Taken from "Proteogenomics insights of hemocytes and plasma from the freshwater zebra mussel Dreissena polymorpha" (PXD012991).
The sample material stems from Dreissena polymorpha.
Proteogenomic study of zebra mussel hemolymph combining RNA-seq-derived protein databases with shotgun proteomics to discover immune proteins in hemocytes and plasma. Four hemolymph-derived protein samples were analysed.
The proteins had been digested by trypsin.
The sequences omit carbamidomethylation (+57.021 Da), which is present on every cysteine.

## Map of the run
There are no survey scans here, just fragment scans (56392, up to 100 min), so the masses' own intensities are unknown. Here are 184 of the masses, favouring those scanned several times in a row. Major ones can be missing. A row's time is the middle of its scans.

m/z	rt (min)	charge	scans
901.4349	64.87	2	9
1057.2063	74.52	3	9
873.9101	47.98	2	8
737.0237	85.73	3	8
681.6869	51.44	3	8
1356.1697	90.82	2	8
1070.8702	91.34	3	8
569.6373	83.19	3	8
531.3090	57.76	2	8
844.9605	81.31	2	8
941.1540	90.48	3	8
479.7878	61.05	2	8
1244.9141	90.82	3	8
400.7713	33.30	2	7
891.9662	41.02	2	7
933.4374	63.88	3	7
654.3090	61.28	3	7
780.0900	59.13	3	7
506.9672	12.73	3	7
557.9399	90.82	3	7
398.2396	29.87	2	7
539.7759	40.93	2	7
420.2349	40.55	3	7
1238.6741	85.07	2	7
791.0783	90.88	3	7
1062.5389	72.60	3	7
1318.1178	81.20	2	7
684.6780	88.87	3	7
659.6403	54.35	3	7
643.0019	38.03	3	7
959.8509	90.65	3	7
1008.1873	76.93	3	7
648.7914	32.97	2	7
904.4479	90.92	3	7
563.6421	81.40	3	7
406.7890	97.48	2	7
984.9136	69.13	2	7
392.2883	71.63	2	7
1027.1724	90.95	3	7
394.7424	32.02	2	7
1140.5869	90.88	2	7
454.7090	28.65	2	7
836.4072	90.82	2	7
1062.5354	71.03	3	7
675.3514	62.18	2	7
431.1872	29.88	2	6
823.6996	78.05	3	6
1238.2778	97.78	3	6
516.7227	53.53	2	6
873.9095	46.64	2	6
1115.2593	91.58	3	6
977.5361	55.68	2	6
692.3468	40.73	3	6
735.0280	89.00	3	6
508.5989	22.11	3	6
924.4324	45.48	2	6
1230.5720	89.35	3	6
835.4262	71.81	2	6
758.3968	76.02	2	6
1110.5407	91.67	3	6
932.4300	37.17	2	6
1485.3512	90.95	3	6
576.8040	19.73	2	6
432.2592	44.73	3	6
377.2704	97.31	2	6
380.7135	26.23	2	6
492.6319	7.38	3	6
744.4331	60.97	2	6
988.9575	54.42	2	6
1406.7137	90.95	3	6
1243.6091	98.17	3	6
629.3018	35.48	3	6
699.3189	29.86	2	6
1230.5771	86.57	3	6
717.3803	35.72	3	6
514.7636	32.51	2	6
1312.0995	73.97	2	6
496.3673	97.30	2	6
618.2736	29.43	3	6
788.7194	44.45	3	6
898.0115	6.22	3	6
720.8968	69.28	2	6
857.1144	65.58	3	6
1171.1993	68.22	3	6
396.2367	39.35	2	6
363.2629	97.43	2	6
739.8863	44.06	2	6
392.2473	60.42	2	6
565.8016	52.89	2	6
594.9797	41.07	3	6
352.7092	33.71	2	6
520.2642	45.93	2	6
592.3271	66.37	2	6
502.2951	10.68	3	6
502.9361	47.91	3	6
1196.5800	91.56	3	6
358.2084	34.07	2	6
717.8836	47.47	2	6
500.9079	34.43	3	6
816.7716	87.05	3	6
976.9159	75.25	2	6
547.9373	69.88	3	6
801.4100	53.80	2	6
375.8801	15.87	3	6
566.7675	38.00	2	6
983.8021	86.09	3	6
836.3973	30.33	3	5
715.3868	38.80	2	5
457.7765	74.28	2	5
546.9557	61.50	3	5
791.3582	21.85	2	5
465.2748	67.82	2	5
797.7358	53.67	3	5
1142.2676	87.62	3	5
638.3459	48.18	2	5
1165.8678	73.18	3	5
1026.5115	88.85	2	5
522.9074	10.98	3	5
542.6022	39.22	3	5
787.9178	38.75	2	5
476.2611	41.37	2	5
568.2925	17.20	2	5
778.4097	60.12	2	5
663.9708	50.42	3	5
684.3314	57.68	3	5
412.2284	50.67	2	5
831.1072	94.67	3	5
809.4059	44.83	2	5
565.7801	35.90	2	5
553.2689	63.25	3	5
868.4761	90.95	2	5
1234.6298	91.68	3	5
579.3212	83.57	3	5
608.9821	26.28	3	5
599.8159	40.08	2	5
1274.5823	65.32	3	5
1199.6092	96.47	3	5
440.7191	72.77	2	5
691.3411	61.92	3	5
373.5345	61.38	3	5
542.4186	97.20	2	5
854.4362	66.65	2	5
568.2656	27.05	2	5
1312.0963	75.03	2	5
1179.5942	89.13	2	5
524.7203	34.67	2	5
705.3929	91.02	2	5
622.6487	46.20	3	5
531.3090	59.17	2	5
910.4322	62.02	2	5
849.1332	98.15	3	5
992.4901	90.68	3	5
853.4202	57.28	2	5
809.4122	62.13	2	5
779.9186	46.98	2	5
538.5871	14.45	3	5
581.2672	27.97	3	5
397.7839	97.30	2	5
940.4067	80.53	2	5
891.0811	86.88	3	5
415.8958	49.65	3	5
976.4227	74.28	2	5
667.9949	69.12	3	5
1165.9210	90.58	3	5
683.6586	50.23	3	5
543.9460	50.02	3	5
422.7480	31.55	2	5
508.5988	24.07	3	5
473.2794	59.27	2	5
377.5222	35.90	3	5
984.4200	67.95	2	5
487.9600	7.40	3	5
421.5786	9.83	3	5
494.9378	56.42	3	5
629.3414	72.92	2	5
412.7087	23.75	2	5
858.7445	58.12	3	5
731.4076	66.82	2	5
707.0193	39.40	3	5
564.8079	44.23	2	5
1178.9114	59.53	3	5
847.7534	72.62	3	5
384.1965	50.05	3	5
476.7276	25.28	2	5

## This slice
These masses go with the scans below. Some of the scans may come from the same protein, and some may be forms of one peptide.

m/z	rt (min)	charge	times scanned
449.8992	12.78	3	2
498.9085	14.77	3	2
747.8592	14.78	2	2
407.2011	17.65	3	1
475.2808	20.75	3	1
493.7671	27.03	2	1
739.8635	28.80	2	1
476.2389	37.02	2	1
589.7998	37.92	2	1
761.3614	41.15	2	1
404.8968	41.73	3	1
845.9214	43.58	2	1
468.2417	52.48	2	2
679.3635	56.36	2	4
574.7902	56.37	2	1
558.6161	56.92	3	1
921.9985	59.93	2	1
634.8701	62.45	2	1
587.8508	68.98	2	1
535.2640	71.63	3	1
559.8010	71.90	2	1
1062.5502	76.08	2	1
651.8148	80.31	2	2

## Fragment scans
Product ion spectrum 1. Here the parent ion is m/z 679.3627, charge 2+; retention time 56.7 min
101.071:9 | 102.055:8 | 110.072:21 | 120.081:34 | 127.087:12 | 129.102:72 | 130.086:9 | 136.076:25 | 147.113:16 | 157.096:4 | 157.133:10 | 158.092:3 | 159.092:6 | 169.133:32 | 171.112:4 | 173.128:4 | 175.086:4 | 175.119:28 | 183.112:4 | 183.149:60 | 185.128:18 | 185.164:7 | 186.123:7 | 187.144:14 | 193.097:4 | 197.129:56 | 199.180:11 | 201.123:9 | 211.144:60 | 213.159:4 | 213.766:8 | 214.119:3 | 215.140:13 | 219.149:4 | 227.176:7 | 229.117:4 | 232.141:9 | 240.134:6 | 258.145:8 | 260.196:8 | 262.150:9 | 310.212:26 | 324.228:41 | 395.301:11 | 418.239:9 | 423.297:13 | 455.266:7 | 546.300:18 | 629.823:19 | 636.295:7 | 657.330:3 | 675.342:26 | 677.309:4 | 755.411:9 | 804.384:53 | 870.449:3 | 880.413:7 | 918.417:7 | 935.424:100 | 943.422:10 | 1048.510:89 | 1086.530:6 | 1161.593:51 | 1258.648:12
Best candidate: VPLLMEEQGVSR
P(correct): 99%
Alternative assignments: none found
Source protein: CTP synthase (DPMN_056411, A0A9D4CRP4)
Matched peaks:
| m/z | ion |
|---|---|
| 101.071 | Q immonium |
| 102.055 | E immonium |
| 129.102 | int. GV-CO |
| 157.096 | int. GV |
| 158.092 | y1-NH3 |
| 169.133 | a2 |
| 175.119 | y1 |
| 183.149 | int. PL-CO |
| 197.129 | b2 |
| 199.180 | int. LL-CO |
| 211.144 | int. PL |
| 227.176 | int. LL |
| 262.150 | y2 |
| 310.212 | b3 |
| 324.228 | int. PLL |
| 395.301 | a4 |
| 418.239 | y4 |
| 423.297 | b4 |
| 455.266 | int. PLLM |
| 546.300 | y5 |
| 629.823 | y11^2 |
| 657.330 | y6-H2O |
| 675.342 | y6 |
| 804.384 | y7 |
| 935.424 | y8 |
| 1048.510 | y9 |
| 1161.593 | y10 |
| 1258.648 | y11 |

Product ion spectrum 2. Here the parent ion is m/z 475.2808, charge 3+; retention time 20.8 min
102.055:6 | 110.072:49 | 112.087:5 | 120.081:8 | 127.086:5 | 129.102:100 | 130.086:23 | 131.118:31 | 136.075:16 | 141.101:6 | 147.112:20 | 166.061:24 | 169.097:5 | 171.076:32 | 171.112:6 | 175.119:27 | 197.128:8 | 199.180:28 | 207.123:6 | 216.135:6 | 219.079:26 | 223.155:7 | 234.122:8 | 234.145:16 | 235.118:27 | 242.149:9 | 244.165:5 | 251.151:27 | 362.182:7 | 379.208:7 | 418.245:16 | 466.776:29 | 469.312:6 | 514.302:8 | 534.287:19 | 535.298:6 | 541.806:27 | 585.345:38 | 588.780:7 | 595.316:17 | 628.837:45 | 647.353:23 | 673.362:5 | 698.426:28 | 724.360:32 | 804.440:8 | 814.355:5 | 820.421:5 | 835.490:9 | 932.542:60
Best candidate: LQLHPHIANRPK
P(correct): 99%
Alternative assignments: none found
Source protein: CTP synthase (DPMN_056411, A0A9D4CRP4)
Matched peaks:
| m/z | ion |
|---|---|
| 110.072 | H immonium |
| 112.087 | R-NH3 immonium |
| 129.102 | y1-H2O |
| 130.086 | y1-NH3 |
| 147.112 | y1 |
| 242.149 | b2 |
| 244.165 | y2 |
| 379.208 | int. QLH |
| 418.245 | y7^2 |
| 466.776 | y8^2 |
| 514.302 | y4 |
| 535.298 | y9^2 |
| 585.345 | y5 |
| 647.353 | y11-NH3^2 |
| 698.426 | y6 |
| 835.490 | y7 |
| 932.542 | y8 |

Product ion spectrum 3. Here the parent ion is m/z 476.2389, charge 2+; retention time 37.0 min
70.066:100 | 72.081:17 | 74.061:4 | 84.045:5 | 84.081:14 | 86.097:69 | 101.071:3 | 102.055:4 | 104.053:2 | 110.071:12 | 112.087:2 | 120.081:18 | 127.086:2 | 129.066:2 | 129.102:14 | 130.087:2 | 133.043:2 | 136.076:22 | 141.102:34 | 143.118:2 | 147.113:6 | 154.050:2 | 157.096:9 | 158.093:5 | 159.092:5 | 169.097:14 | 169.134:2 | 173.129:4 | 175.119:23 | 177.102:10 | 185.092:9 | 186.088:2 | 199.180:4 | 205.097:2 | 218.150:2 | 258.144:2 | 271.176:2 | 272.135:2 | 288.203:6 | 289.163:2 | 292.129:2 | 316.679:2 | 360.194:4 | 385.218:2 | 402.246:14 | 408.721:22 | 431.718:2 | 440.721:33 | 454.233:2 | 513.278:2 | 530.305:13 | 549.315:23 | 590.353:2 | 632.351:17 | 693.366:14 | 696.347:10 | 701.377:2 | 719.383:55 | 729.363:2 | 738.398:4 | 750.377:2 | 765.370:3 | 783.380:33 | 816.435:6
Best candidate: APSM[Oxidation]FNIR
P(correct): 99%
Alternative assignments: none found
Source protein: Small ribosomal subunit protein eS1 (DPMN_115966, A0A9D4KNV9)
Matched peaks:
| m/z | ion |
|---|---|
| 70.066 | P immonium |
| 86.097 | L/I immonium |
| 104.053 | M immonium |
| 112.087 | R-NH3 immonium |
| 120.081 | F immonium |
| 141.102 | a2 |
| 157.096 | int. PS-CO |
| 158.093 | y1-NH3 |
| 169.097 | b2 |
| 175.119 | y1 |
| 185.092 | int. PS |
| 271.176 | y2-NH3 |
| 288.203 | y2 |
| 385.218 | y3-NH3 |
| 402.246 | y3 |
| 408.721 | y7-CH4SO^2 |
| 431.718 | y7-H2O^2 |
| 440.721 | y7^2 |
| 549.315 | y4 |
| 632.351 | y5-CH4SO |
| 696.347 | y5 |
| 719.383 | y6-CH4SO |
| 765.370 | y6-H2O |
| 783.380 | y6 |
| 816.435 | y7-CH4SO |

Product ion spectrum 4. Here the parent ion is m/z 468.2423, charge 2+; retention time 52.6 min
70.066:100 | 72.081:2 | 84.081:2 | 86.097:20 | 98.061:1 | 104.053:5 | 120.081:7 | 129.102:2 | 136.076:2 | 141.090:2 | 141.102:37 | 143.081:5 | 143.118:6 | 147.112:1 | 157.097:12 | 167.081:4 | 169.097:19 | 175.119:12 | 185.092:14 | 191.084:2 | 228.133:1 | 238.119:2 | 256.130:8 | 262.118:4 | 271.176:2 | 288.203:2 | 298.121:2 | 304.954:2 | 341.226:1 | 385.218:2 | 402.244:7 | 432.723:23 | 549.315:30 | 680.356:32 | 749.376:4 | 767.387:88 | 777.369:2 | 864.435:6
Relative to scan 3, the neutral mass is about 15.99 Da lighter. Recurring here: that scan's b2, y1, y2, y3 and y4. Shifted by that mass, divided by the ion's charge: that scan's y5 to 680.356, y6 to 767.387, y7^2 to 432.723.
Best candidate: APSMFNIR
P(correct): 99%
Alternative assignments: none found
Source protein: Small ribosomal subunit protein eS1 (DPMN_115966, A0A9D4KNV9)
Matched peaks:
| m/z | ion |
|---|---|
| 70.066 | P immonium |
| 86.097 | L/I immonium |
| 104.053 | M immonium |
| 120.081 | F immonium |
| 141.102 | a2 |
| 157.097 | int. PS-CO |
| 167.081 | int. PS-H2O |
| 169.097 | b2 |
| 175.119 | y1 |
| 185.092 | int. PS |
| 228.133 | a3 |
| 238.119 | b3-H2O |
| 256.130 | b3 |
| 262.118 | int. FN |
| 271.176 | y2-NH3 |
| 288.203 | y2 |
| 385.218 | y3-NH3 |
| 402.244 | y3 |
| 432.723 | y7^2 |
| 549.315 | y4 |
| 680.356 | y5 |
| 749.376 | y6-H2O |
| 767.387 | y6 |
| 864.435 | y7 |

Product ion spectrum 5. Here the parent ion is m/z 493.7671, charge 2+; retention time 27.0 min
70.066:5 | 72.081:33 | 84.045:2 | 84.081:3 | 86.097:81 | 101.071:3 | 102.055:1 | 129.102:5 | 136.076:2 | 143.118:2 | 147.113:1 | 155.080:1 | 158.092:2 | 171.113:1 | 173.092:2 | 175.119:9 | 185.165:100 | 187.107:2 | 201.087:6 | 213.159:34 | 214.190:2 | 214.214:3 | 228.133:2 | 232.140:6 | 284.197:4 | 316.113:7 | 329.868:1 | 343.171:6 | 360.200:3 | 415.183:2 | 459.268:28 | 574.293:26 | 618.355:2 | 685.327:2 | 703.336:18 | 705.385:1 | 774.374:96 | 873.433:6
Best candidate: LVAEDVQGR
P(correct): 99%
Alternative assignments: none found
Source protein: Small ribosomal subunit protein eS1 (DPMN_115966, A0A9D4KNV9)
Matched peaks:
| m/z | ion |
|---|---|
| 72.081 | V immonium |
| 84.045 | E-H2O immonium |
| 86.097 | L/I immonium |
| 101.071 | Q immonium |
| 102.055 | E immonium |
| 143.118 | int. VA-CO |
| 158.092 | y1-NH3 |
| 171.113 | int. VA |
| 173.092 | int. AE-CO |
| 175.119 | y1 |
| 185.165 | a2 |
| 201.087 | int. AE |
| 213.159 | b2 |
| 228.133 | int. VQ |
| 232.140 | y2 |
| 284.197 | b3 |
| 316.113 | int. AED |
| 343.171 | y3-NH3 |
| 360.200 | y3 |
| 415.183 | int. VAED |
| 459.268 | y4 |
| 574.293 | y5 |
| 685.327 | y6-H2O |
| 703.336 | y6 |
| 774.374 | y7 |

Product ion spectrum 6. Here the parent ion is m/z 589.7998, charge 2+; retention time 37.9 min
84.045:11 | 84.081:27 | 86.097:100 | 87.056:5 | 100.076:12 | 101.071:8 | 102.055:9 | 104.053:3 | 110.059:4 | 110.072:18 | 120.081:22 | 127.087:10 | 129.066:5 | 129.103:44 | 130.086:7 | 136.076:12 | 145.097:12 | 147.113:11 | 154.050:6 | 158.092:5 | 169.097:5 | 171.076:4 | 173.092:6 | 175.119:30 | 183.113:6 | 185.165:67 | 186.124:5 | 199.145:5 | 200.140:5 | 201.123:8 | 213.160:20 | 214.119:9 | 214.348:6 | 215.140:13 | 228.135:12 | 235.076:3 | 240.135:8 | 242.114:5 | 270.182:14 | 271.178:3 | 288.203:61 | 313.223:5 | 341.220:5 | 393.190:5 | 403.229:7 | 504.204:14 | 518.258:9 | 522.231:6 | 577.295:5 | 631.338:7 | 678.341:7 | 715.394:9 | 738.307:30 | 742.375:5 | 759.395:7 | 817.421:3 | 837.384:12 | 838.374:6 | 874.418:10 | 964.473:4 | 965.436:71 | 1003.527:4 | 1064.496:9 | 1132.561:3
Best candidate: IVGAVSEEMSR via the M+1 peak
P(correct): 99%
Alternative assignments: none found
Source protein: Exocyst complex component 2 (DPMN_178179, A0A9D4EEP1)
Matched peaks:
| m/z | ion |
|---|---|
| 84.045 | E-H2O immonium |
| 86.097 | L/I immonium |
| 101.071 | int. GA-CO |
| 102.055 | E immonium |
| 104.053 | M immonium |
| 129.066 | int. GA |
| 158.092 | y1-NH3 |
| 175.119 | y1 |
| 185.165 | a2 |
| 213.160 | b2 |
| 228.135 | int. VGA |
| 270.182 | b3 |
| 313.223 | a4 |
| 341.220 | b4 |
| 393.190 | y3 |
| 522.231 | y4 |
| 738.307 | y6 |
| 837.384 | y7 |
| 965.436 | y9 |
| 1064.496 | y10 |

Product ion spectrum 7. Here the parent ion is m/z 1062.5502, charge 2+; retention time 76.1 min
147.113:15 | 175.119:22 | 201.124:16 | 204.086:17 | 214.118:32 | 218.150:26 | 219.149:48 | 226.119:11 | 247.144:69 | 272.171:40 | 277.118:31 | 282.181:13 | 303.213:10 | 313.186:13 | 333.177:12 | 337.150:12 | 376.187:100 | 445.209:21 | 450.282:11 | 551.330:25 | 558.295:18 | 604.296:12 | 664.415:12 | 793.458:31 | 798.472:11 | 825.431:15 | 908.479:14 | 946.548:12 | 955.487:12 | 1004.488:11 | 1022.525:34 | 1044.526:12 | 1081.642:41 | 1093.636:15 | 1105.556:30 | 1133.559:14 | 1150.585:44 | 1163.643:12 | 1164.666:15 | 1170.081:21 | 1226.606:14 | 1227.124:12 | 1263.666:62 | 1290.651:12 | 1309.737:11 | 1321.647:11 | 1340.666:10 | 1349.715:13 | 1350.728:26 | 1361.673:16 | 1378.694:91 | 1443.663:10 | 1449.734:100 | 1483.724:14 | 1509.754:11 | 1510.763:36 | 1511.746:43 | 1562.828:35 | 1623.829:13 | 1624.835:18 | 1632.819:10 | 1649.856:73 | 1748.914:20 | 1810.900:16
Best candidate: VFEVSLADLQNDEITFRK
P(correct): 99%
Alternative assignments: none found
Source protein: Small ribosomal subunit protein eS1 (DPMN_115966, A0A9D4KNV9)
Matched peaks:
| m/z | ion |
|---|---|
| 147.113 | y1 |
| 201.124 | int. SL |
| 219.149 | a2 |
| 247.144 | b2 |
| 277.118 | int. FE |
| 303.213 | y2 |
| 376.187 | b3 |
| 450.282 | y3 |
| 551.330 | y4 |
| 664.415 | y5 |
| 793.458 | y6 |
| 825.431 | y14^2 |
| 908.479 | y7 |
| 1022.525 | y8 |
| 1133.559 | y9-NH3 |
| 1150.585 | y9 |
| 1263.666 | y10 |
| 1361.673 | y11-NH3 |
| 1378.694 | y11 |
| 1443.663 | b13-NH3 |
| 1449.734 | y12 |
| 1562.828 | y13 |
| 1632.819 | y14-NH3 |
| 1649.856 | y14 |
| 1748.914 | y15 |

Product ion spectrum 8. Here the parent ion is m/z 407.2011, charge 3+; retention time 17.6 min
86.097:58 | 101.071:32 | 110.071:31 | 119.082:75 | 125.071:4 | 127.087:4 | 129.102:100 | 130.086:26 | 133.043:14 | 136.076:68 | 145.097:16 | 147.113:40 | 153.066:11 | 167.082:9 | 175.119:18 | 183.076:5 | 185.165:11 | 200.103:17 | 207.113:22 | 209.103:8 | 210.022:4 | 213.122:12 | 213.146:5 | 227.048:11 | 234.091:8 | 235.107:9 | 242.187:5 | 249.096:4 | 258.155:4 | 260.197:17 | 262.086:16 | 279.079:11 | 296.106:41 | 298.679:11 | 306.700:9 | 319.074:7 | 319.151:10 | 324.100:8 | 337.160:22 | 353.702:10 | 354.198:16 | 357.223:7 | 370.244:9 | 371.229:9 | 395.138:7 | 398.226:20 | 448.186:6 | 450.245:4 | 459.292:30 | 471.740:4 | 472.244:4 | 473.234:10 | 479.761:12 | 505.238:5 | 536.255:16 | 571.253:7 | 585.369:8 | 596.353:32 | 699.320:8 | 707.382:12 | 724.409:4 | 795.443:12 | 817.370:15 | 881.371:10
Best candidate: TCYAQHAQIK
P(correct): 99%
Alternative assignments: none found
Source protein: Small ribosomal subunit protein eS1 (DPMN_115966, A0A9D4KNV9)
Matched peaks:
| m/z | ion |
|---|---|
| 86.097 | L/I immonium |
| 101.071 | Q immonium |
| 110.071 | H immonium |
| 129.102 | y1-H2O |
| 130.086 | y1-NH3 |
| 133.043 | C(cam) immonium |
| 136.076 | Y immonium |
| 147.113 | y1 |
| 234.091 | a2 |
| 242.187 | y2-H2O |
| 260.197 | y2 |
| 262.086 | b2 |
| 298.679 | y5^2 |
| 337.160 | int. AQH |
| 354.198 | y6-NH3^2 |
| 370.244 | y3-H2O |
| 371.229 | y3-NH3 |
| 395.138 | int. CYA |
| 398.226 | y7^2 |
| 450.245 | int. HAQI |
| 459.292 | y4 |
| 479.761 | y8^2 |
| 596.353 | y5 |
| 707.382 | y6-NH3 |
| 724.409 | y6 |
| 795.443 | y7 |

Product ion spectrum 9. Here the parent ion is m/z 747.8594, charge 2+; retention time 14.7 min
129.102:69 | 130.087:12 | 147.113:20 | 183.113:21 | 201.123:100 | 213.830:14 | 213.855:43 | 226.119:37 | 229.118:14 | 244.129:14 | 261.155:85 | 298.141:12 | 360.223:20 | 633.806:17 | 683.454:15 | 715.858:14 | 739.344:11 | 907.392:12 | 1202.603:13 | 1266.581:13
Best candidate: EVSSNDM[Oxidation]KEVVNK
P(correct): 90%
Alternative assignments: none found
Source protein: Small ribosomal subunit protein eS1 (DPMN_115966, A0A9D4KNV9)
Matched peaks:
| m/z | ion |
|---|---|
| 129.102 | y1-H2O |
| 130.087 | y1-NH3 |
| 147.113 | y1 |
| 201.123 | a2 |
| 229.118 | b2 |
| 244.129 | y2-NH3 |
| 261.155 | y2 |
| 298.141 | b3-H2O |
| 360.223 | y3 |
| 633.806 | y11^2 |
| 715.858 | parent-CH4SO^2 |
| 739.344 | parent-NH3^2 |
| 907.392 | b8 |
| 1202.603 | y11-CH4SO |
| 1266.581 | y11 |

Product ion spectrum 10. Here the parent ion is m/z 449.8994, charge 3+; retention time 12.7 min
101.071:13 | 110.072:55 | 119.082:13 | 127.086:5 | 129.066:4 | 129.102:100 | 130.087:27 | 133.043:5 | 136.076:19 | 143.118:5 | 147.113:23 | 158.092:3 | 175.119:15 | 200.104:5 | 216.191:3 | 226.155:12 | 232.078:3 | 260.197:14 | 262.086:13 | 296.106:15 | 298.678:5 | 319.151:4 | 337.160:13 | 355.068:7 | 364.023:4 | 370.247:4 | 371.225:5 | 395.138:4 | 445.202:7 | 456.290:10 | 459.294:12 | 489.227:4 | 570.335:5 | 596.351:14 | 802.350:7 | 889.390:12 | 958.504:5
Compared with scan 8, the neutral mass is about 128.09 Da heavier. Shared peaks include scan 8's y1, y2, y4, y5 and y5^2.
Best candidate: KTCYAQHAQIK
P(correct): 99%
Alternative assignments: none found
Source protein: Small ribosomal subunit protein eS1 (DPMN_115966, A0A9D4KNV9)
Matched peaks:
| m/z | ion |
|---|---|
| 101.071 | Q immonium |
| 110.072 | H immonium |
| 129.102 | y1-H2O |
| 130.087 | y1-NH3 |
| 133.043 | C(cam) immonium |
| 136.076 | Y immonium |
| 147.113 | y1 |
| 200.104 | int. AQ |
| 260.197 | y2 |
| 262.086 | int. TC |
| 298.678 | y5^2 |
| 337.160 | int. AQH |
| 370.247 | y3-H2O |
| 371.225 | y3-NH3 |
| 395.138 | int. CYA |
| 445.202 | b7^2 |
| 459.294 | y4 |
| 596.351 | y5 |
| 889.390 | b7 |
| 958.504 | y8 |

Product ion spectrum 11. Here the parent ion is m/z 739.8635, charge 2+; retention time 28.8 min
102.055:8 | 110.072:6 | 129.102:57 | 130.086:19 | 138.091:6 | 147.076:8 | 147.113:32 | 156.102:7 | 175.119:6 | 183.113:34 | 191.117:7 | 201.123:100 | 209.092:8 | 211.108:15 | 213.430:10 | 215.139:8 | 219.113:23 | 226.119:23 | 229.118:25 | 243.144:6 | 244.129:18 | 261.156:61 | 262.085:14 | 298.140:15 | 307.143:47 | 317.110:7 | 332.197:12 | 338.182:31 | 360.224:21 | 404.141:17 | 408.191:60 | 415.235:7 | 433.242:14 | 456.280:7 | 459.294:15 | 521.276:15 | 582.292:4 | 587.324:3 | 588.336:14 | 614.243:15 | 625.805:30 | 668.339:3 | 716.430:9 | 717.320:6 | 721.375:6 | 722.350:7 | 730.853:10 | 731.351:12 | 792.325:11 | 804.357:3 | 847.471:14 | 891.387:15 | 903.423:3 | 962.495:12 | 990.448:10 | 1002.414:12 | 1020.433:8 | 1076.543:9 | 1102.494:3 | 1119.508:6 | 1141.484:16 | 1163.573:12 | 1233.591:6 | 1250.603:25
Relative to scan 9, the neutral mass is about 15.99 Da lighter. Recurring here: that scan's b2, y1, y2 and y3. Moved by the same mass, divided by the ion's charge: scan 9's b8 to 891.387, y11 to 1250.603, y11^2 to 625.805.
Best candidate: EVSSNDMKEVVNK
P(correct): 99%
Alternative assignments: none found
Source protein: Small ribosomal subunit protein eS1 (DPMN_115966, A0A9D4KNV9)
Matched peaks:
| m/z | ion |
|---|---|
| 102.055 | a1 |
| 129.102 | y1-H2O |
| 130.086 | y1-NH3 |
| 147.113 | y1 |
| 201.123 | a2 |
| 211.108 | b2-H2O |
| 229.118 | b2 |
| 243.144 | y2-H2O |
| 244.129 | y2-NH3 |
| 261.156 | y2 |
| 298.140 | b3-H2O |
| 317.110 | int. SND |
| 360.224 | y3 |
| 404.141 | int. SSND |
| 415.235 | y7-H2O^2 |
| 456.280 | int. KEVV |
| 459.294 | y4 |
| 582.292 | y10^2 |
| 588.336 | y5 |
| 614.243 | b6-H2O |
| 625.805 | y11^2 |
| 716.430 | y6 |
| 730.853 | parent-H2O^2 |
| 731.351 | parent-NH3^2 |
| 847.471 | y7 |
| 891.387 | b8 |
| 962.495 | y8 |
| 1002.414 | b9-H2O |
| 1020.433 | b9 |
| 1076.543 | y9 |
| 1119.508 | b10 |
| 1163.573 | y10 |
| 1250.603 | y11 |

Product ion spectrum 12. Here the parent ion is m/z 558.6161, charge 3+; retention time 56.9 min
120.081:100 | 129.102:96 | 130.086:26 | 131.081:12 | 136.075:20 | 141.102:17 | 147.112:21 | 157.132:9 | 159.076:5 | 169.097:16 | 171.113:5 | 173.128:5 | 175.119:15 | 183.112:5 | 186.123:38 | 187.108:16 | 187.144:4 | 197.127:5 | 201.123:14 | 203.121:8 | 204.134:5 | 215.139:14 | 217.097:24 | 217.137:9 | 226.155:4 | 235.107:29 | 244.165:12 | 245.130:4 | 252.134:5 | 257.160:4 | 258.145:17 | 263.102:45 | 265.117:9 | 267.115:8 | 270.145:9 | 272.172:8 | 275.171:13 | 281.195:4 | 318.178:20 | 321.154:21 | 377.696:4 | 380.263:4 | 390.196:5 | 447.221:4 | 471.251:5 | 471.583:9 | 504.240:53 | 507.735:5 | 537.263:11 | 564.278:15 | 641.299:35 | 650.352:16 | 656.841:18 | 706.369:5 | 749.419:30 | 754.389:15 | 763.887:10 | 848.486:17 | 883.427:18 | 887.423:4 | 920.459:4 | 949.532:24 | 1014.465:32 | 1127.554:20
Best candidate: FDVGKLMELHGEGGGK
P(correct): 99%
Alternative assignments: none found
Source protein: Small ribosomal subunit protein eS1 (DPMN_115966, A0A9D4KNV9)
Matched peaks:
| m/z | ion |
|---|---|
| 120.081 | F immonium |
| 129.102 | y1-H2O |
| 130.086 | y1-NH3 |
| 131.081 | y3^2 |
| 147.112 | y1 |
| 186.123 | y2-H2O |
| 187.108 | y2-NH3 |
| 204.134 | y2 |
| 217.137 | int. LM-CO |
| 235.107 | a2 |
| 245.130 | int. LM |
| 263.102 | b2 |
| 318.178 | y4 |
| 321.154 | y7^2 |
| 377.696 | y8^2 |
| 447.221 | y5 |
| 471.251 | y14^3 |
| 504.240 | y6 |
| 507.735 | y10^2 |
| 564.278 | y11^2 |
| 641.299 | y7 |
| 656.841 | y13^2 |
| 706.369 | y14^2 |
| 754.389 | y8 |
| 763.887 | y15^2 |
| 883.427 | y9 |
| 920.459 | b8 |
| 1014.465 | y10 |
| 1127.554 | y11 |

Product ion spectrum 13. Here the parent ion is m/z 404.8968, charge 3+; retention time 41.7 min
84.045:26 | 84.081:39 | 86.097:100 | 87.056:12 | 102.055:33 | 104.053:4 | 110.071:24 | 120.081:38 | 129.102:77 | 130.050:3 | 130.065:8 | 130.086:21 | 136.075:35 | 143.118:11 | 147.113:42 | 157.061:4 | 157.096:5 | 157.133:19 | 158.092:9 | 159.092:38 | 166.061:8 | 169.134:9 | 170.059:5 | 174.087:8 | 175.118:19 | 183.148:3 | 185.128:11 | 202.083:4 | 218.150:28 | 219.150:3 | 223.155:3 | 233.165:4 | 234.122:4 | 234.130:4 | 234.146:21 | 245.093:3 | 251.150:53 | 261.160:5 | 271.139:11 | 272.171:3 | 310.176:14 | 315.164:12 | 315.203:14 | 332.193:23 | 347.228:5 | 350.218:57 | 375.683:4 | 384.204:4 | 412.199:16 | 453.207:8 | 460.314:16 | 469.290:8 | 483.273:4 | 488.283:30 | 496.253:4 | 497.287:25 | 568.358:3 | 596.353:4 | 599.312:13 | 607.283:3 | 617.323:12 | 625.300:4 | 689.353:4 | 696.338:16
Best candidate: LHVFVEGVNAK
P(correct): 99%
Alternative assignments: none found
Source protein: Exocyst complex component 1 (DPMN_109913, A0A9D4KBF1)
Matched peaks:
| m/z | ion |
|---|---|
| 84.045 | E-H2O immonium |
| 84.081 | K-NH3 immonium |
| 86.097 | L/I immonium |
| 87.056 | N immonium |
| 102.055 | E immonium |
| 110.071 | H immonium |
| 120.081 | F immonium |
| 129.102 | y1-H2O |
| 130.086 | y1-NH3 |
| 147.113 | y1 |
| 157.096 | int. GV |
| 218.150 | y2 |
| 223.155 | a2 |
| 251.150 | b2 |
| 271.139 | int. GVN |
| 315.164 | y3-NH3 |
| 332.193 | y3 |
| 350.218 | b3 |
| 384.204 | int. HVF |
| 469.290 | a4 |
| 483.273 | int. HVFV |
| 488.283 | y5 |
| 497.287 | b4 |
| 568.358 | a5 |
| 596.353 | b5 |
| 599.312 | y6-H2O |
| 617.323 | y6 |

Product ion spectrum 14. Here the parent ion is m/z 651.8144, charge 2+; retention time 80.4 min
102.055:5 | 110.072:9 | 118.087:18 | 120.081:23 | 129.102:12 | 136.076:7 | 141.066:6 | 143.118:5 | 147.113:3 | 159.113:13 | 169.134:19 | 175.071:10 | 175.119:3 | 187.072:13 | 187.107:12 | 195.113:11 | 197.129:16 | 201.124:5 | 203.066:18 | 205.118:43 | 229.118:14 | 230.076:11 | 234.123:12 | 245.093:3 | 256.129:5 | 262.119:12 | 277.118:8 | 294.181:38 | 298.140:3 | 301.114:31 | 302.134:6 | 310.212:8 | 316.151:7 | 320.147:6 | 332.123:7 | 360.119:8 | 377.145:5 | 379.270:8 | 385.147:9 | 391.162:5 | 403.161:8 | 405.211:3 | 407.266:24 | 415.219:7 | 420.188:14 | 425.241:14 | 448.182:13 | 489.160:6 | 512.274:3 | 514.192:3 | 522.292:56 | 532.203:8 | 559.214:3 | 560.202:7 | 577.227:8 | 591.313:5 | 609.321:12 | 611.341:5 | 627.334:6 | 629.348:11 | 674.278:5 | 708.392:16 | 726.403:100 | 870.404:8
Best candidate: ADNFEPPVLDSV
P(correct): 99%
Alternative assignments: none found
Source protein: Small ribosomal subunit protein eS1 (DPMN_115966, A0A9D4KNV9)
Matched peaks:
| m/z | ion |
|---|---|
| 102.055 | E immonium |
| 118.087 | y1 |
| 120.081 | F immonium |
| 169.134 | int. PV-CO |
| 175.071 | int. DS-CO |
| 187.072 | b2 |
| 187.107 | y2-H2O |
| 195.113 | int. PP |
| 197.129 | int. PV |
| 201.124 | int. LD-CO |
| 203.066 | int. DS |
| 205.118 | y2 |
| 229.118 | int. LD |
| 230.076 | int. DN |
| 234.123 | int. NF-CO |
| 262.119 | int. NF |
| 277.118 | int. FE |
| 294.181 | int. PPV |
| 298.140 | int. LDS-H2O |
| 301.114 | b3 |
| 302.134 | y3-H2O |
| 310.212 | int. PVL |
| 316.151 | int. LDS |
| 320.147 | y3 |
| 377.145 | int. DNF |
| 391.162 | int. NFE |
| 407.266 | int. PPVL |
| 415.219 | y4-H2O |
| 420.188 | a4 |
| 425.241 | int. PVLD |
| 448.182 | b4 |
| 512.274 | int. PVLDS |
| 522.292 | int. PPVLD |
| 559.214 | b5-H2O |
| 560.202 | b5-NH3 |
| 577.227 | b5 |
| 609.321 | int. PPVLDS |
| 611.341 | y6-H2O |
| 629.348 | y6 |
| 674.278 | b6 |
| 708.392 | y7-H2O |
| 726.403 | y7 |
| 870.404 | b8 |

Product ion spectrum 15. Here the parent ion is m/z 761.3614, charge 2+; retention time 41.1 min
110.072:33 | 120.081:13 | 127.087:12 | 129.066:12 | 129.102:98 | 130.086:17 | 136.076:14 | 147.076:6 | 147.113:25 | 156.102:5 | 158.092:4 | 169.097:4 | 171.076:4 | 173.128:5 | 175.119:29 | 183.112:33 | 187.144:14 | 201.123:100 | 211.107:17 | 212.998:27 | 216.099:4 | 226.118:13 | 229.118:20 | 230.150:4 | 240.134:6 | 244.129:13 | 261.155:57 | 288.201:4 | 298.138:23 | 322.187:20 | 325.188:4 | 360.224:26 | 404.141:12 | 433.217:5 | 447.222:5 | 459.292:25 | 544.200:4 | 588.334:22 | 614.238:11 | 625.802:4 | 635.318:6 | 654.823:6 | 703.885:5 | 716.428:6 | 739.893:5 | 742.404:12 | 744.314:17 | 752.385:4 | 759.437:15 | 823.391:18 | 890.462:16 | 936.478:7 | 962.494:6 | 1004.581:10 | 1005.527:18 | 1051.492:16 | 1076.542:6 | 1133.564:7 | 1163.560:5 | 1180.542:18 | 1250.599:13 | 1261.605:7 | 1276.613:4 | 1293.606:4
Best candidate: no confident match

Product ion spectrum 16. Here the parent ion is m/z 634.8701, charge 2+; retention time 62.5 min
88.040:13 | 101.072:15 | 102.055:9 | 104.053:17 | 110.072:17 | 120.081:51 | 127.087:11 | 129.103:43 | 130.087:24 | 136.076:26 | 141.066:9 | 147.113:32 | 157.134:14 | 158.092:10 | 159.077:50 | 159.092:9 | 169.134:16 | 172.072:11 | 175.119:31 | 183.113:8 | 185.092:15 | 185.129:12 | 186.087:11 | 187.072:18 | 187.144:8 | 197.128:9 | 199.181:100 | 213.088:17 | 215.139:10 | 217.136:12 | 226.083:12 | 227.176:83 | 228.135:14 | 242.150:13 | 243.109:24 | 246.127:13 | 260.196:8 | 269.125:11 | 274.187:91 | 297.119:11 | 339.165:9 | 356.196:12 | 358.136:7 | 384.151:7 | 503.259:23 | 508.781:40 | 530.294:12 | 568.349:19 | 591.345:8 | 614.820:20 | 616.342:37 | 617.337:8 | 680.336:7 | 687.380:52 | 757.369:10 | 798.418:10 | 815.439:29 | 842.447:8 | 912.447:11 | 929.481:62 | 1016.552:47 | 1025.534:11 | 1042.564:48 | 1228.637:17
Best candidate: LLLNQAINDVR
P(correct): 99%
Alternative assignments: none found
Source protein: Exocyst complex component 2 (DPMN_178179, A0A9D4EEP1)
Matched peaks:
| m/z | ion |
|---|---|
| 88.040 | D immonium |
| 101.072 | Q immonium |
| 157.134 | int. AI-CO |
| 158.092 | y1-NH3 |
| 175.119 | y1 |
| 185.129 | int. AI |
| 199.181 | a2 |
| 227.176 | b2 |
| 228.135 | int. LN |
| 243.109 | int. NQ |
| 274.187 | y2 |
| 356.196 | int. LNQ |
| 503.259 | y4 |
| 616.342 | y5 |
| 687.380 | y6 |
| 798.418 | y7-NH3 |
| 815.439 | y7 |
| 912.447 | y8-NH3 |
| 929.481 | y8 |
| 1025.534 | y9-NH3 |
| 1042.564 | y9 |

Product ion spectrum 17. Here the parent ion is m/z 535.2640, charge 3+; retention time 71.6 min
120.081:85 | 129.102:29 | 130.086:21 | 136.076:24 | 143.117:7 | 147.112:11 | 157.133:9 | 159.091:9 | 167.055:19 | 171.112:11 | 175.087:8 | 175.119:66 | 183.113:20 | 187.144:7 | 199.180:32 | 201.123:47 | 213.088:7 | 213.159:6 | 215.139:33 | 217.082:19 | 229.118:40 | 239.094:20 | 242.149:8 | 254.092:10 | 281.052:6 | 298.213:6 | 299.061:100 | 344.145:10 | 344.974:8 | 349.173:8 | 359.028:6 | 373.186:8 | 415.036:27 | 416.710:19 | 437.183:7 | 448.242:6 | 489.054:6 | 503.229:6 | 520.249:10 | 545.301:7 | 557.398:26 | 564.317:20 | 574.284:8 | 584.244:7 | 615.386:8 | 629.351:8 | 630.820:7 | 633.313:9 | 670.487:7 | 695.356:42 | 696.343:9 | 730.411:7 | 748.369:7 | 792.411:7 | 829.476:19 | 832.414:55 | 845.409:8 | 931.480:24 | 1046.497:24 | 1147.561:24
Best candidate: LDDLTDVHMEFLR
P(correct): 99%
Alternative assignments: none found
Source protein: Uncharacterized protein (DPMN_114630, A0A9D4QSN6)
Matched peaks:
| m/z | ion |
|---|---|
| 120.081 | F immonium |
| 175.119 | y1 |
| 187.144 | int. LT-CO |
| 201.123 | a2 |
| 215.139 | int. LT |
| 217.082 | int. TD |
| 229.118 | b2 |
| 344.145 | b3 |
| 416.710 | y6^2 |
| 564.317 | y4 |
| 574.284 | y9^2 |
| 630.820 | y10^2 |
| 695.356 | y5 |
| 832.414 | y6 |
| 931.480 | y7 |
| 1046.497 | y8 |
| 1147.561 | y9 |

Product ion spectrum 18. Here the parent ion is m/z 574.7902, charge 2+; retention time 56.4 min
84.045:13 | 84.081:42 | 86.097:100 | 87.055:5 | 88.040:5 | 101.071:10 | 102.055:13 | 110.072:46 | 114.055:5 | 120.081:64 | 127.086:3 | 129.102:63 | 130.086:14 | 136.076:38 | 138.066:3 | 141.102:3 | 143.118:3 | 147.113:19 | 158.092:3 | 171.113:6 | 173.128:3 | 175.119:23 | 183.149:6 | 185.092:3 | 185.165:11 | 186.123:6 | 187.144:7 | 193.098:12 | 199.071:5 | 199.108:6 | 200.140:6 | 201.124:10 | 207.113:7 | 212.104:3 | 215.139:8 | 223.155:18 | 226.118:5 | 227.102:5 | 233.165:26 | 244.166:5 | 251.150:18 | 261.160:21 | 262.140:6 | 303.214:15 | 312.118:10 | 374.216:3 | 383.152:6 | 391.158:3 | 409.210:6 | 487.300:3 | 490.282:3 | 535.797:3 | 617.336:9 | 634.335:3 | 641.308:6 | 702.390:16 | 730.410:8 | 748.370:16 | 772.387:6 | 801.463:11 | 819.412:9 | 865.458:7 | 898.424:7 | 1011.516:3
Best candidate: HLFDQVFDK
P(correct): 99%
Alternative assignments: none found
Source protein: Exocyst complex component 1 (DPMN_109913, A0A9D4KBF1)
Matched peaks:
| m/z | ion |
|---|---|
| 84.045 | Q-NH3 immonium |
| 84.081 | K-NH3 immonium |
| 86.097 | L/I immonium |
| 88.040 | D immonium |
| 101.071 | Q immonium |
| 110.072 | H immonium |
| 120.081 | F immonium |
| 129.102 | y1-H2O |
| 130.086 | y1-NH3 |
| 147.113 | y1 |
| 223.155 | a2 |
| 251.150 | b2 |
| 262.140 | y2 |
| 391.158 | int. FDQ |
| 409.210 | y3 |
| 641.308 | b5 |
| 898.424 | y7 |
| 1011.516 | y8 |

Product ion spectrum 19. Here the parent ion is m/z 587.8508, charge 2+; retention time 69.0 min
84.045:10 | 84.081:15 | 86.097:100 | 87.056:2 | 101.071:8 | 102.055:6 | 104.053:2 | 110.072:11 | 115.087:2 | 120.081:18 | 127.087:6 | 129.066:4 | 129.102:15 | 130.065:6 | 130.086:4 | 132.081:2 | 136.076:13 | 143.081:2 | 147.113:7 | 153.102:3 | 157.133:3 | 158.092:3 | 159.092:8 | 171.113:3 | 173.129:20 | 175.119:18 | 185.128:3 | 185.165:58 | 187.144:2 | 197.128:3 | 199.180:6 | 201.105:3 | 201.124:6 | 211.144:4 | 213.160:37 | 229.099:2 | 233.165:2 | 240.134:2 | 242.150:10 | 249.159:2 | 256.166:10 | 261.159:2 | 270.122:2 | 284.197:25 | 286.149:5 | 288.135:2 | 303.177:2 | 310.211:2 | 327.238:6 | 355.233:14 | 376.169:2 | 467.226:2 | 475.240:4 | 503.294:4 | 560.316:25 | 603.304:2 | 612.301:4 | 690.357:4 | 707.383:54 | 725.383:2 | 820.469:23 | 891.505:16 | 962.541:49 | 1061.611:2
Best candidate: LVAAIFGSIQR
P(correct): 99%
Alternative assignments: none found
Source protein: Exocyst complex component 1 (DPMN_109913, A0A9D4KBF1)
Matched peaks:
| m/z | ion |
|---|---|
| 84.045 | Q-NH3 immonium |
| 86.097 | L/I immonium |
| 101.071 | Q immonium |
| 115.087 | int. AA-CO |
| 120.081 | F immonium |
| 143.081 | int. AA |
| 157.133 | int. AI-CO |
| 158.092 | y1-NH3 |
| 171.113 | int. VA |
| 173.129 | int. SI-CO |
| 175.119 | y1 |
| 185.128 | int. AI |
| 185.165 | a2 |
| 201.124 | int. SI |
| 213.160 | b2 |
| 233.165 | int. IF-CO |
| 242.150 | int. IQ |
| 256.166 | int. AAI |
| 261.159 | int. IF |
| 284.197 | b3 |
| 286.149 | y2-NH3 |
| 303.177 | y2 |
| 327.238 | a4 |
| 355.233 | b4 |
| 503.294 | y4 |
| 560.316 | y5 |
| 690.357 | y6-NH3 |
| 707.383 | y6 |
| 820.469 | y7 |
| 891.505 | y8 |
| 962.541 | y9 |
| 1061.611 | y10 |

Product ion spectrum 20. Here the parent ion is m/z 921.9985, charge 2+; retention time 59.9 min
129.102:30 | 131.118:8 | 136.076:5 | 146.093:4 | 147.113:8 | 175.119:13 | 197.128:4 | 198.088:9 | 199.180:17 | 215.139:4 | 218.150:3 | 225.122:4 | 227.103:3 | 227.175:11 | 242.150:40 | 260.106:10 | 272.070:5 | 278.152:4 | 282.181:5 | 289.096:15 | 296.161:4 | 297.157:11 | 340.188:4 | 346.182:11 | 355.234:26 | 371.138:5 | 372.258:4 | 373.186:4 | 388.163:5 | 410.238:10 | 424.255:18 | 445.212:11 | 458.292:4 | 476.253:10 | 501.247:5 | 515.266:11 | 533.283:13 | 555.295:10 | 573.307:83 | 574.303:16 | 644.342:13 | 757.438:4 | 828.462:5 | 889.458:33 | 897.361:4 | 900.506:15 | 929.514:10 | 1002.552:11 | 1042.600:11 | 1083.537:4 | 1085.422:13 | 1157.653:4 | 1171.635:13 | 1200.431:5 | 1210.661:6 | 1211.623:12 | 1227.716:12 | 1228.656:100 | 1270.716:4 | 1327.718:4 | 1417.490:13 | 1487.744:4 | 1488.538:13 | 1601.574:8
Best candidate: LIQCVPELGTNGTIQAK via the M+1 peak
P(correct): 99%
Alternative assignments: none found
Source protein: Exocyst complex component 2 (DPMN_178179, A0A9D4EEP1)
Matched peaks:
| m/z | ion |
|---|---|
| 129.102 | y1-H2O |
| 147.113 | y1 |
| 199.180 | a2 |
| 218.150 | y2 |
| 227.175 | b2 |
| 340.188 | int. PEL |
| 355.234 | b3 |
| 388.163 | int. QCV |
| 501.247 | int. IQCV |
| 515.266 | b4 |
| 889.458 | y9 |
| 1002.552 | y10 |
| 1210.661 | y12-H2O |
| 1211.623 | y12-NH3 |
| 1228.656 | y12 |
| 1327.718 | y13 |
| 1487.744 | y14 |

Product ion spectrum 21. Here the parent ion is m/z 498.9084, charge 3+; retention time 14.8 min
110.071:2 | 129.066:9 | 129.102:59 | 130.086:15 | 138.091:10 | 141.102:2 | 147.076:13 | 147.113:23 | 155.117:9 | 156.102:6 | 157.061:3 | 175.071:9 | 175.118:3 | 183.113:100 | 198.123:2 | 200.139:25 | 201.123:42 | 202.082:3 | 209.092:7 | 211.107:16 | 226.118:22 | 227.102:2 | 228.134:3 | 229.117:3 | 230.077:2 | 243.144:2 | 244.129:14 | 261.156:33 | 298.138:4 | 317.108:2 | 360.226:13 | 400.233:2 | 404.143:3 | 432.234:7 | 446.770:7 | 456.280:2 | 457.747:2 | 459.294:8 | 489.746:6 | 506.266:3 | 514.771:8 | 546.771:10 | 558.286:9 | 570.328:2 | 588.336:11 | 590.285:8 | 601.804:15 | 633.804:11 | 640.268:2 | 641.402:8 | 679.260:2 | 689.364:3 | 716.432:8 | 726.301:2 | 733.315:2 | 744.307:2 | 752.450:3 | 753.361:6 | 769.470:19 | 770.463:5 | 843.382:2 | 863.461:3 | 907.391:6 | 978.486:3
Same neutral mass as scan 9, in a different charge state and at about the same time. The peaks in common include that scan's b2, b8, y1, y2, y3 and y11^2.
Best candidate: EVSSNDM[Oxidation]KEVVNK
P(correct): 99%
Alternative assignments: none found
Source protein: Small ribosomal subunit protein eS1 (DPMN_115966, A0A9D4KNV9)
Matched peaks:
| m/z | ion |
|---|---|
| 129.102 | y1-H2O |
| 130.086 | y1-NH3 |
| 147.113 | y1 |
| 201.123 | a2 |
| 211.107 | b2-H2O |
| 229.117 | b2 |
| 243.144 | y2-H2O |
| 244.129 | y2-NH3 |
| 261.156 | y2 |
| 298.138 | b3-H2O |
| 317.108 | int. SND |
| 360.226 | y3 |
| 404.143 | int. SSND |
| 432.234 | y7^2 |
| 456.280 | int. KEVV |
| 459.294 | y4 |
| 489.746 | y8^2 |
| 514.771 | y9-CH4SO^2 |
| 546.771 | y9^2 |
| 558.286 | y10-CH4SO^2 |
| 570.328 | y5-H2O |
| 588.336 | y5 |
| 590.285 | y10^2 |
| 601.804 | y11-CH4SO^2 |
| 633.804 | y11^2 |
| 716.432 | y6 |
| 843.382 | b8-CH4SO |
| 863.461 | y7 |
| 907.391 | b8 |
| 978.486 | y8 |

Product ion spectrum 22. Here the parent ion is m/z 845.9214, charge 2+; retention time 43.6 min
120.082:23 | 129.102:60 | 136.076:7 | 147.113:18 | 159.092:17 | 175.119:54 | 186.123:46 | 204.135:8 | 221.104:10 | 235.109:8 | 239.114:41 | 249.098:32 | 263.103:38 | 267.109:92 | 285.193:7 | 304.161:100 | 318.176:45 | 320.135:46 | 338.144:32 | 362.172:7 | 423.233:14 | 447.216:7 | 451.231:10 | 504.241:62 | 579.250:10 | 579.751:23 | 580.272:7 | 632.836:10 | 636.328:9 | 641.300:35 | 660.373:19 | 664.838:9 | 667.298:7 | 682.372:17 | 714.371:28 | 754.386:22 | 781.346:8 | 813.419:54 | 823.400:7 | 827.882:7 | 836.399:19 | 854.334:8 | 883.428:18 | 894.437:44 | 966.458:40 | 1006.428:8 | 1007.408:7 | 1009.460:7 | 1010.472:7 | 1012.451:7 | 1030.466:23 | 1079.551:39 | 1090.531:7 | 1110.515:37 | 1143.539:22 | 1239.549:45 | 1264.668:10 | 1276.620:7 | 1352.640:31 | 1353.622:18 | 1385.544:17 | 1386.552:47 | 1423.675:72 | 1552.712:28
Best candidate: FDVGKLM[Oxidation]ELHGEGGGK via the M+1 peak
P(correct): 99%
Alternative assignments: none found
Source protein: Small ribosomal subunit protein eS1 (DPMN_115966, A0A9D4KNV9)
Matched peaks:
| m/z | ion |
|---|---|
| 120.082 | F immonium |
| 129.102 | y1-H2O |
| 147.113 | y1 |
| 186.123 | y2-H2O |
| 204.135 | y2 |
| 235.109 | a2 |
| 263.103 | b2 |
| 285.193 | int. VGK |
| 318.176 | y4 |
| 362.172 | b3 |
| 447.216 | y5 |
| 504.241 | y6 |
| 632.836 | y13-CH4SO^2 |
| 636.328 | y12^2 |
| 641.300 | y7 |
| 660.373 | b6 |
| 664.838 | y13^2 |
| 682.372 | y14-CH4SO^2 |
| 714.371 | y14^2 |
| 754.386 | y8 |
| 813.419 | parent-CH4SO^2 |
| 883.428 | y9 |
| 1012.451 | y10-H2O |
| 1030.466 | y10 |
| 1079.551 | y11-CH4SO |
| 1143.539 | y11 |
| 1264.668 | y13-CH4SO |

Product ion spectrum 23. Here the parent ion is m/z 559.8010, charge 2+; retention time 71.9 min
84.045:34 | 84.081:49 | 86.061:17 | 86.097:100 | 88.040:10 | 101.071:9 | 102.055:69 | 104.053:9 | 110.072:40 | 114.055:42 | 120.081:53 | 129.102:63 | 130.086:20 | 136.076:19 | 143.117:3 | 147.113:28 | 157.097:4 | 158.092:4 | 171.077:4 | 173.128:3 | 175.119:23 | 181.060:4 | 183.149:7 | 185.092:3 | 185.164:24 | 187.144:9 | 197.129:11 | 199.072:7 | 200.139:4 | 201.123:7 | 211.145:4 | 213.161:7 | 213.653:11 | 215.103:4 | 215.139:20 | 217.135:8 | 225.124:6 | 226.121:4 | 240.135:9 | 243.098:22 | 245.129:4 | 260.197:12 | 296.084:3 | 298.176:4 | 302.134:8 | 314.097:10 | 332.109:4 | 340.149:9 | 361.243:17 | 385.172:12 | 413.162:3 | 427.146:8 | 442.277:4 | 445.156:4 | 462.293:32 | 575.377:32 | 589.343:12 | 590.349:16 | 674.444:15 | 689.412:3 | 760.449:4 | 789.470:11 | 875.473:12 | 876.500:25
Best candidate: [Acetyl]-AESDVLTTLK
P(correct): 99%
Alternative assignments: none found
Source protein: Rab18 (DPMN_086260, A0A9D3YDT4)
Matched peaks:
| m/z | ion |
|---|---|
| 84.045 | E-H2O immonium |
| 84.081 | K-NH3 immonium |
| 86.061 | a1 |
| 86.097 | L/I immonium |
| 88.040 | D immonium |
| 102.055 | E immonium |
| 114.055 | b1 |
| 129.102 | y1-H2O |
| 130.086 | y1-NH3 |
| 147.113 | y1 |
| 215.103 | a2 |
| 243.098 | b2 |
| 260.197 | y2 |
| 302.134 | a3 |
| 314.097 | int. ESD-H2O |
| 332.109 | int. ESD |
| 361.243 | y3 |
| 427.146 | b4-H2O |
| 445.156 | b4 |
| 462.293 | y4 |
| 575.377 | y5 |
| 674.444 | y6 |
| 789.470 | y7 |
| 876.500 | y8 |

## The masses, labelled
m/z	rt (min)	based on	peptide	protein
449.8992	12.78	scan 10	KTCYAQHAQIK	Small ribosomal subunit protein eS1 (A0A9D4KNV9)
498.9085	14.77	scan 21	EVSSNDM[Oxidation]KEVVNK	Small ribosomal subunit protein eS1 (A0A9D4KNV9)
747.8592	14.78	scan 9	EVSSNDM[Oxidation]KEVVNK	Small ribosomal subunit protein eS1 (A0A9D4KNV9)
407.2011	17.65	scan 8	TCYAQHAQIK	Small ribosomal subunit protein eS1 (A0A9D4KNV9)
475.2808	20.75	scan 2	LQLHPHIANRPK	CTP synthase (A0A9D4CRP4)
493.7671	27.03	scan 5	LVAEDVQGR	Small ribosomal subunit protein eS1 (A0A9D4KNV9)
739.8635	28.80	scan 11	EVSSNDMKEVVNK	Small ribosomal subunit protein eS1 (A0A9D4KNV9)
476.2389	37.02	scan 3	APSM[Oxidation]FNIR	Small ribosomal subunit protein eS1 (A0A9D4KNV9)
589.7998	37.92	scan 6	IVGAVSEEMSR via the M+1 peak	Exocyst complex component 2 (A0A9D4EEP1)
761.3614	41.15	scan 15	not assigned	-
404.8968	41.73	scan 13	LHVFVEGVNAK	Exocyst complex component 1 (A0A9D4KBF1)
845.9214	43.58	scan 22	FDVGKLM[Oxidation]ELHGEGGGK via the M+1 peak	Small ribosomal subunit protein eS1 (A0A9D4KNV9)
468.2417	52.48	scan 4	APSMFNIR	Small ribosomal subunit protein eS1 (A0A9D4KNV9)
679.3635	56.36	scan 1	VPLLMEEQGVSR	CTP synthase (A0A9D4CRP4)
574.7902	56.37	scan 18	HLFDQVFDK	Exocyst complex component 1 (A0A9D4KBF1)
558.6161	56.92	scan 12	FDVGKLMELHGEGGGK	Small ribosomal subunit protein eS1 (A0A9D4KNV9)
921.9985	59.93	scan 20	LIQCVPELGTNGTIQAK via the M+1 peak	Exocyst complex component 2 (A0A9D4EEP1)
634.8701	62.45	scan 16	LLLNQAINDVR	Exocyst complex component 2 (A0A9D4EEP1)
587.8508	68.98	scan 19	LVAAIFGSIQR	Exocyst complex component 1 (A0A9D4KBF1)
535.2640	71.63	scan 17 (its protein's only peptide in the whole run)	LDDLTDVHMEFLR	Uncharacterized protein (A0A9D4QSN6) (rests on one peptide)
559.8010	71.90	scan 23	[Acetyl]-AESDVLTTLK	Rab18 (A0A9D3YDT4)
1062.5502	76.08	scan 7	VFEVSLADLQNDEITFRK	Small ribosomal subunit protein eS1 (A0A9D4KNV9)
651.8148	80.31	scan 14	ADNFEPPVLDSV	Small ribosomal subunit protein eS1 (A0A9D4KNV9)

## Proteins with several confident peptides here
- Scans 1 and 2: 2 peptides of CTP synthase (DPMN_056411, A0A9D4CRP4). These scans cover residues 253-264 and 270-281 of its 609 residues.
- Scans 3, 4, 5, 7, 8, 9, 10, 11, 12, 14, 21 and 22: 8 peptides of Small ribosomal subunit protein eS1 (DPMN_115966, A0A9D4KNV9). These scans cover residues 35-42, 66-83, 86-94, 152-162, 175-187, 223-238 and 251-262 of its 262 residues.
- Scans 6, 16 and 20: 3 peptides of Exocyst complex component 2 (DPMN_178179, A0A9D4EEP1). These scans cover residues 412-422 and 661-688 of its 753 residues.
- Scans 13, 18 and 19: 3 peptides of Exocyst complex component 1 (DPMN_109913, A0A9D4KBF1). These scans cover residues 279-287, 503-513 and 576-586 of its 692 residues.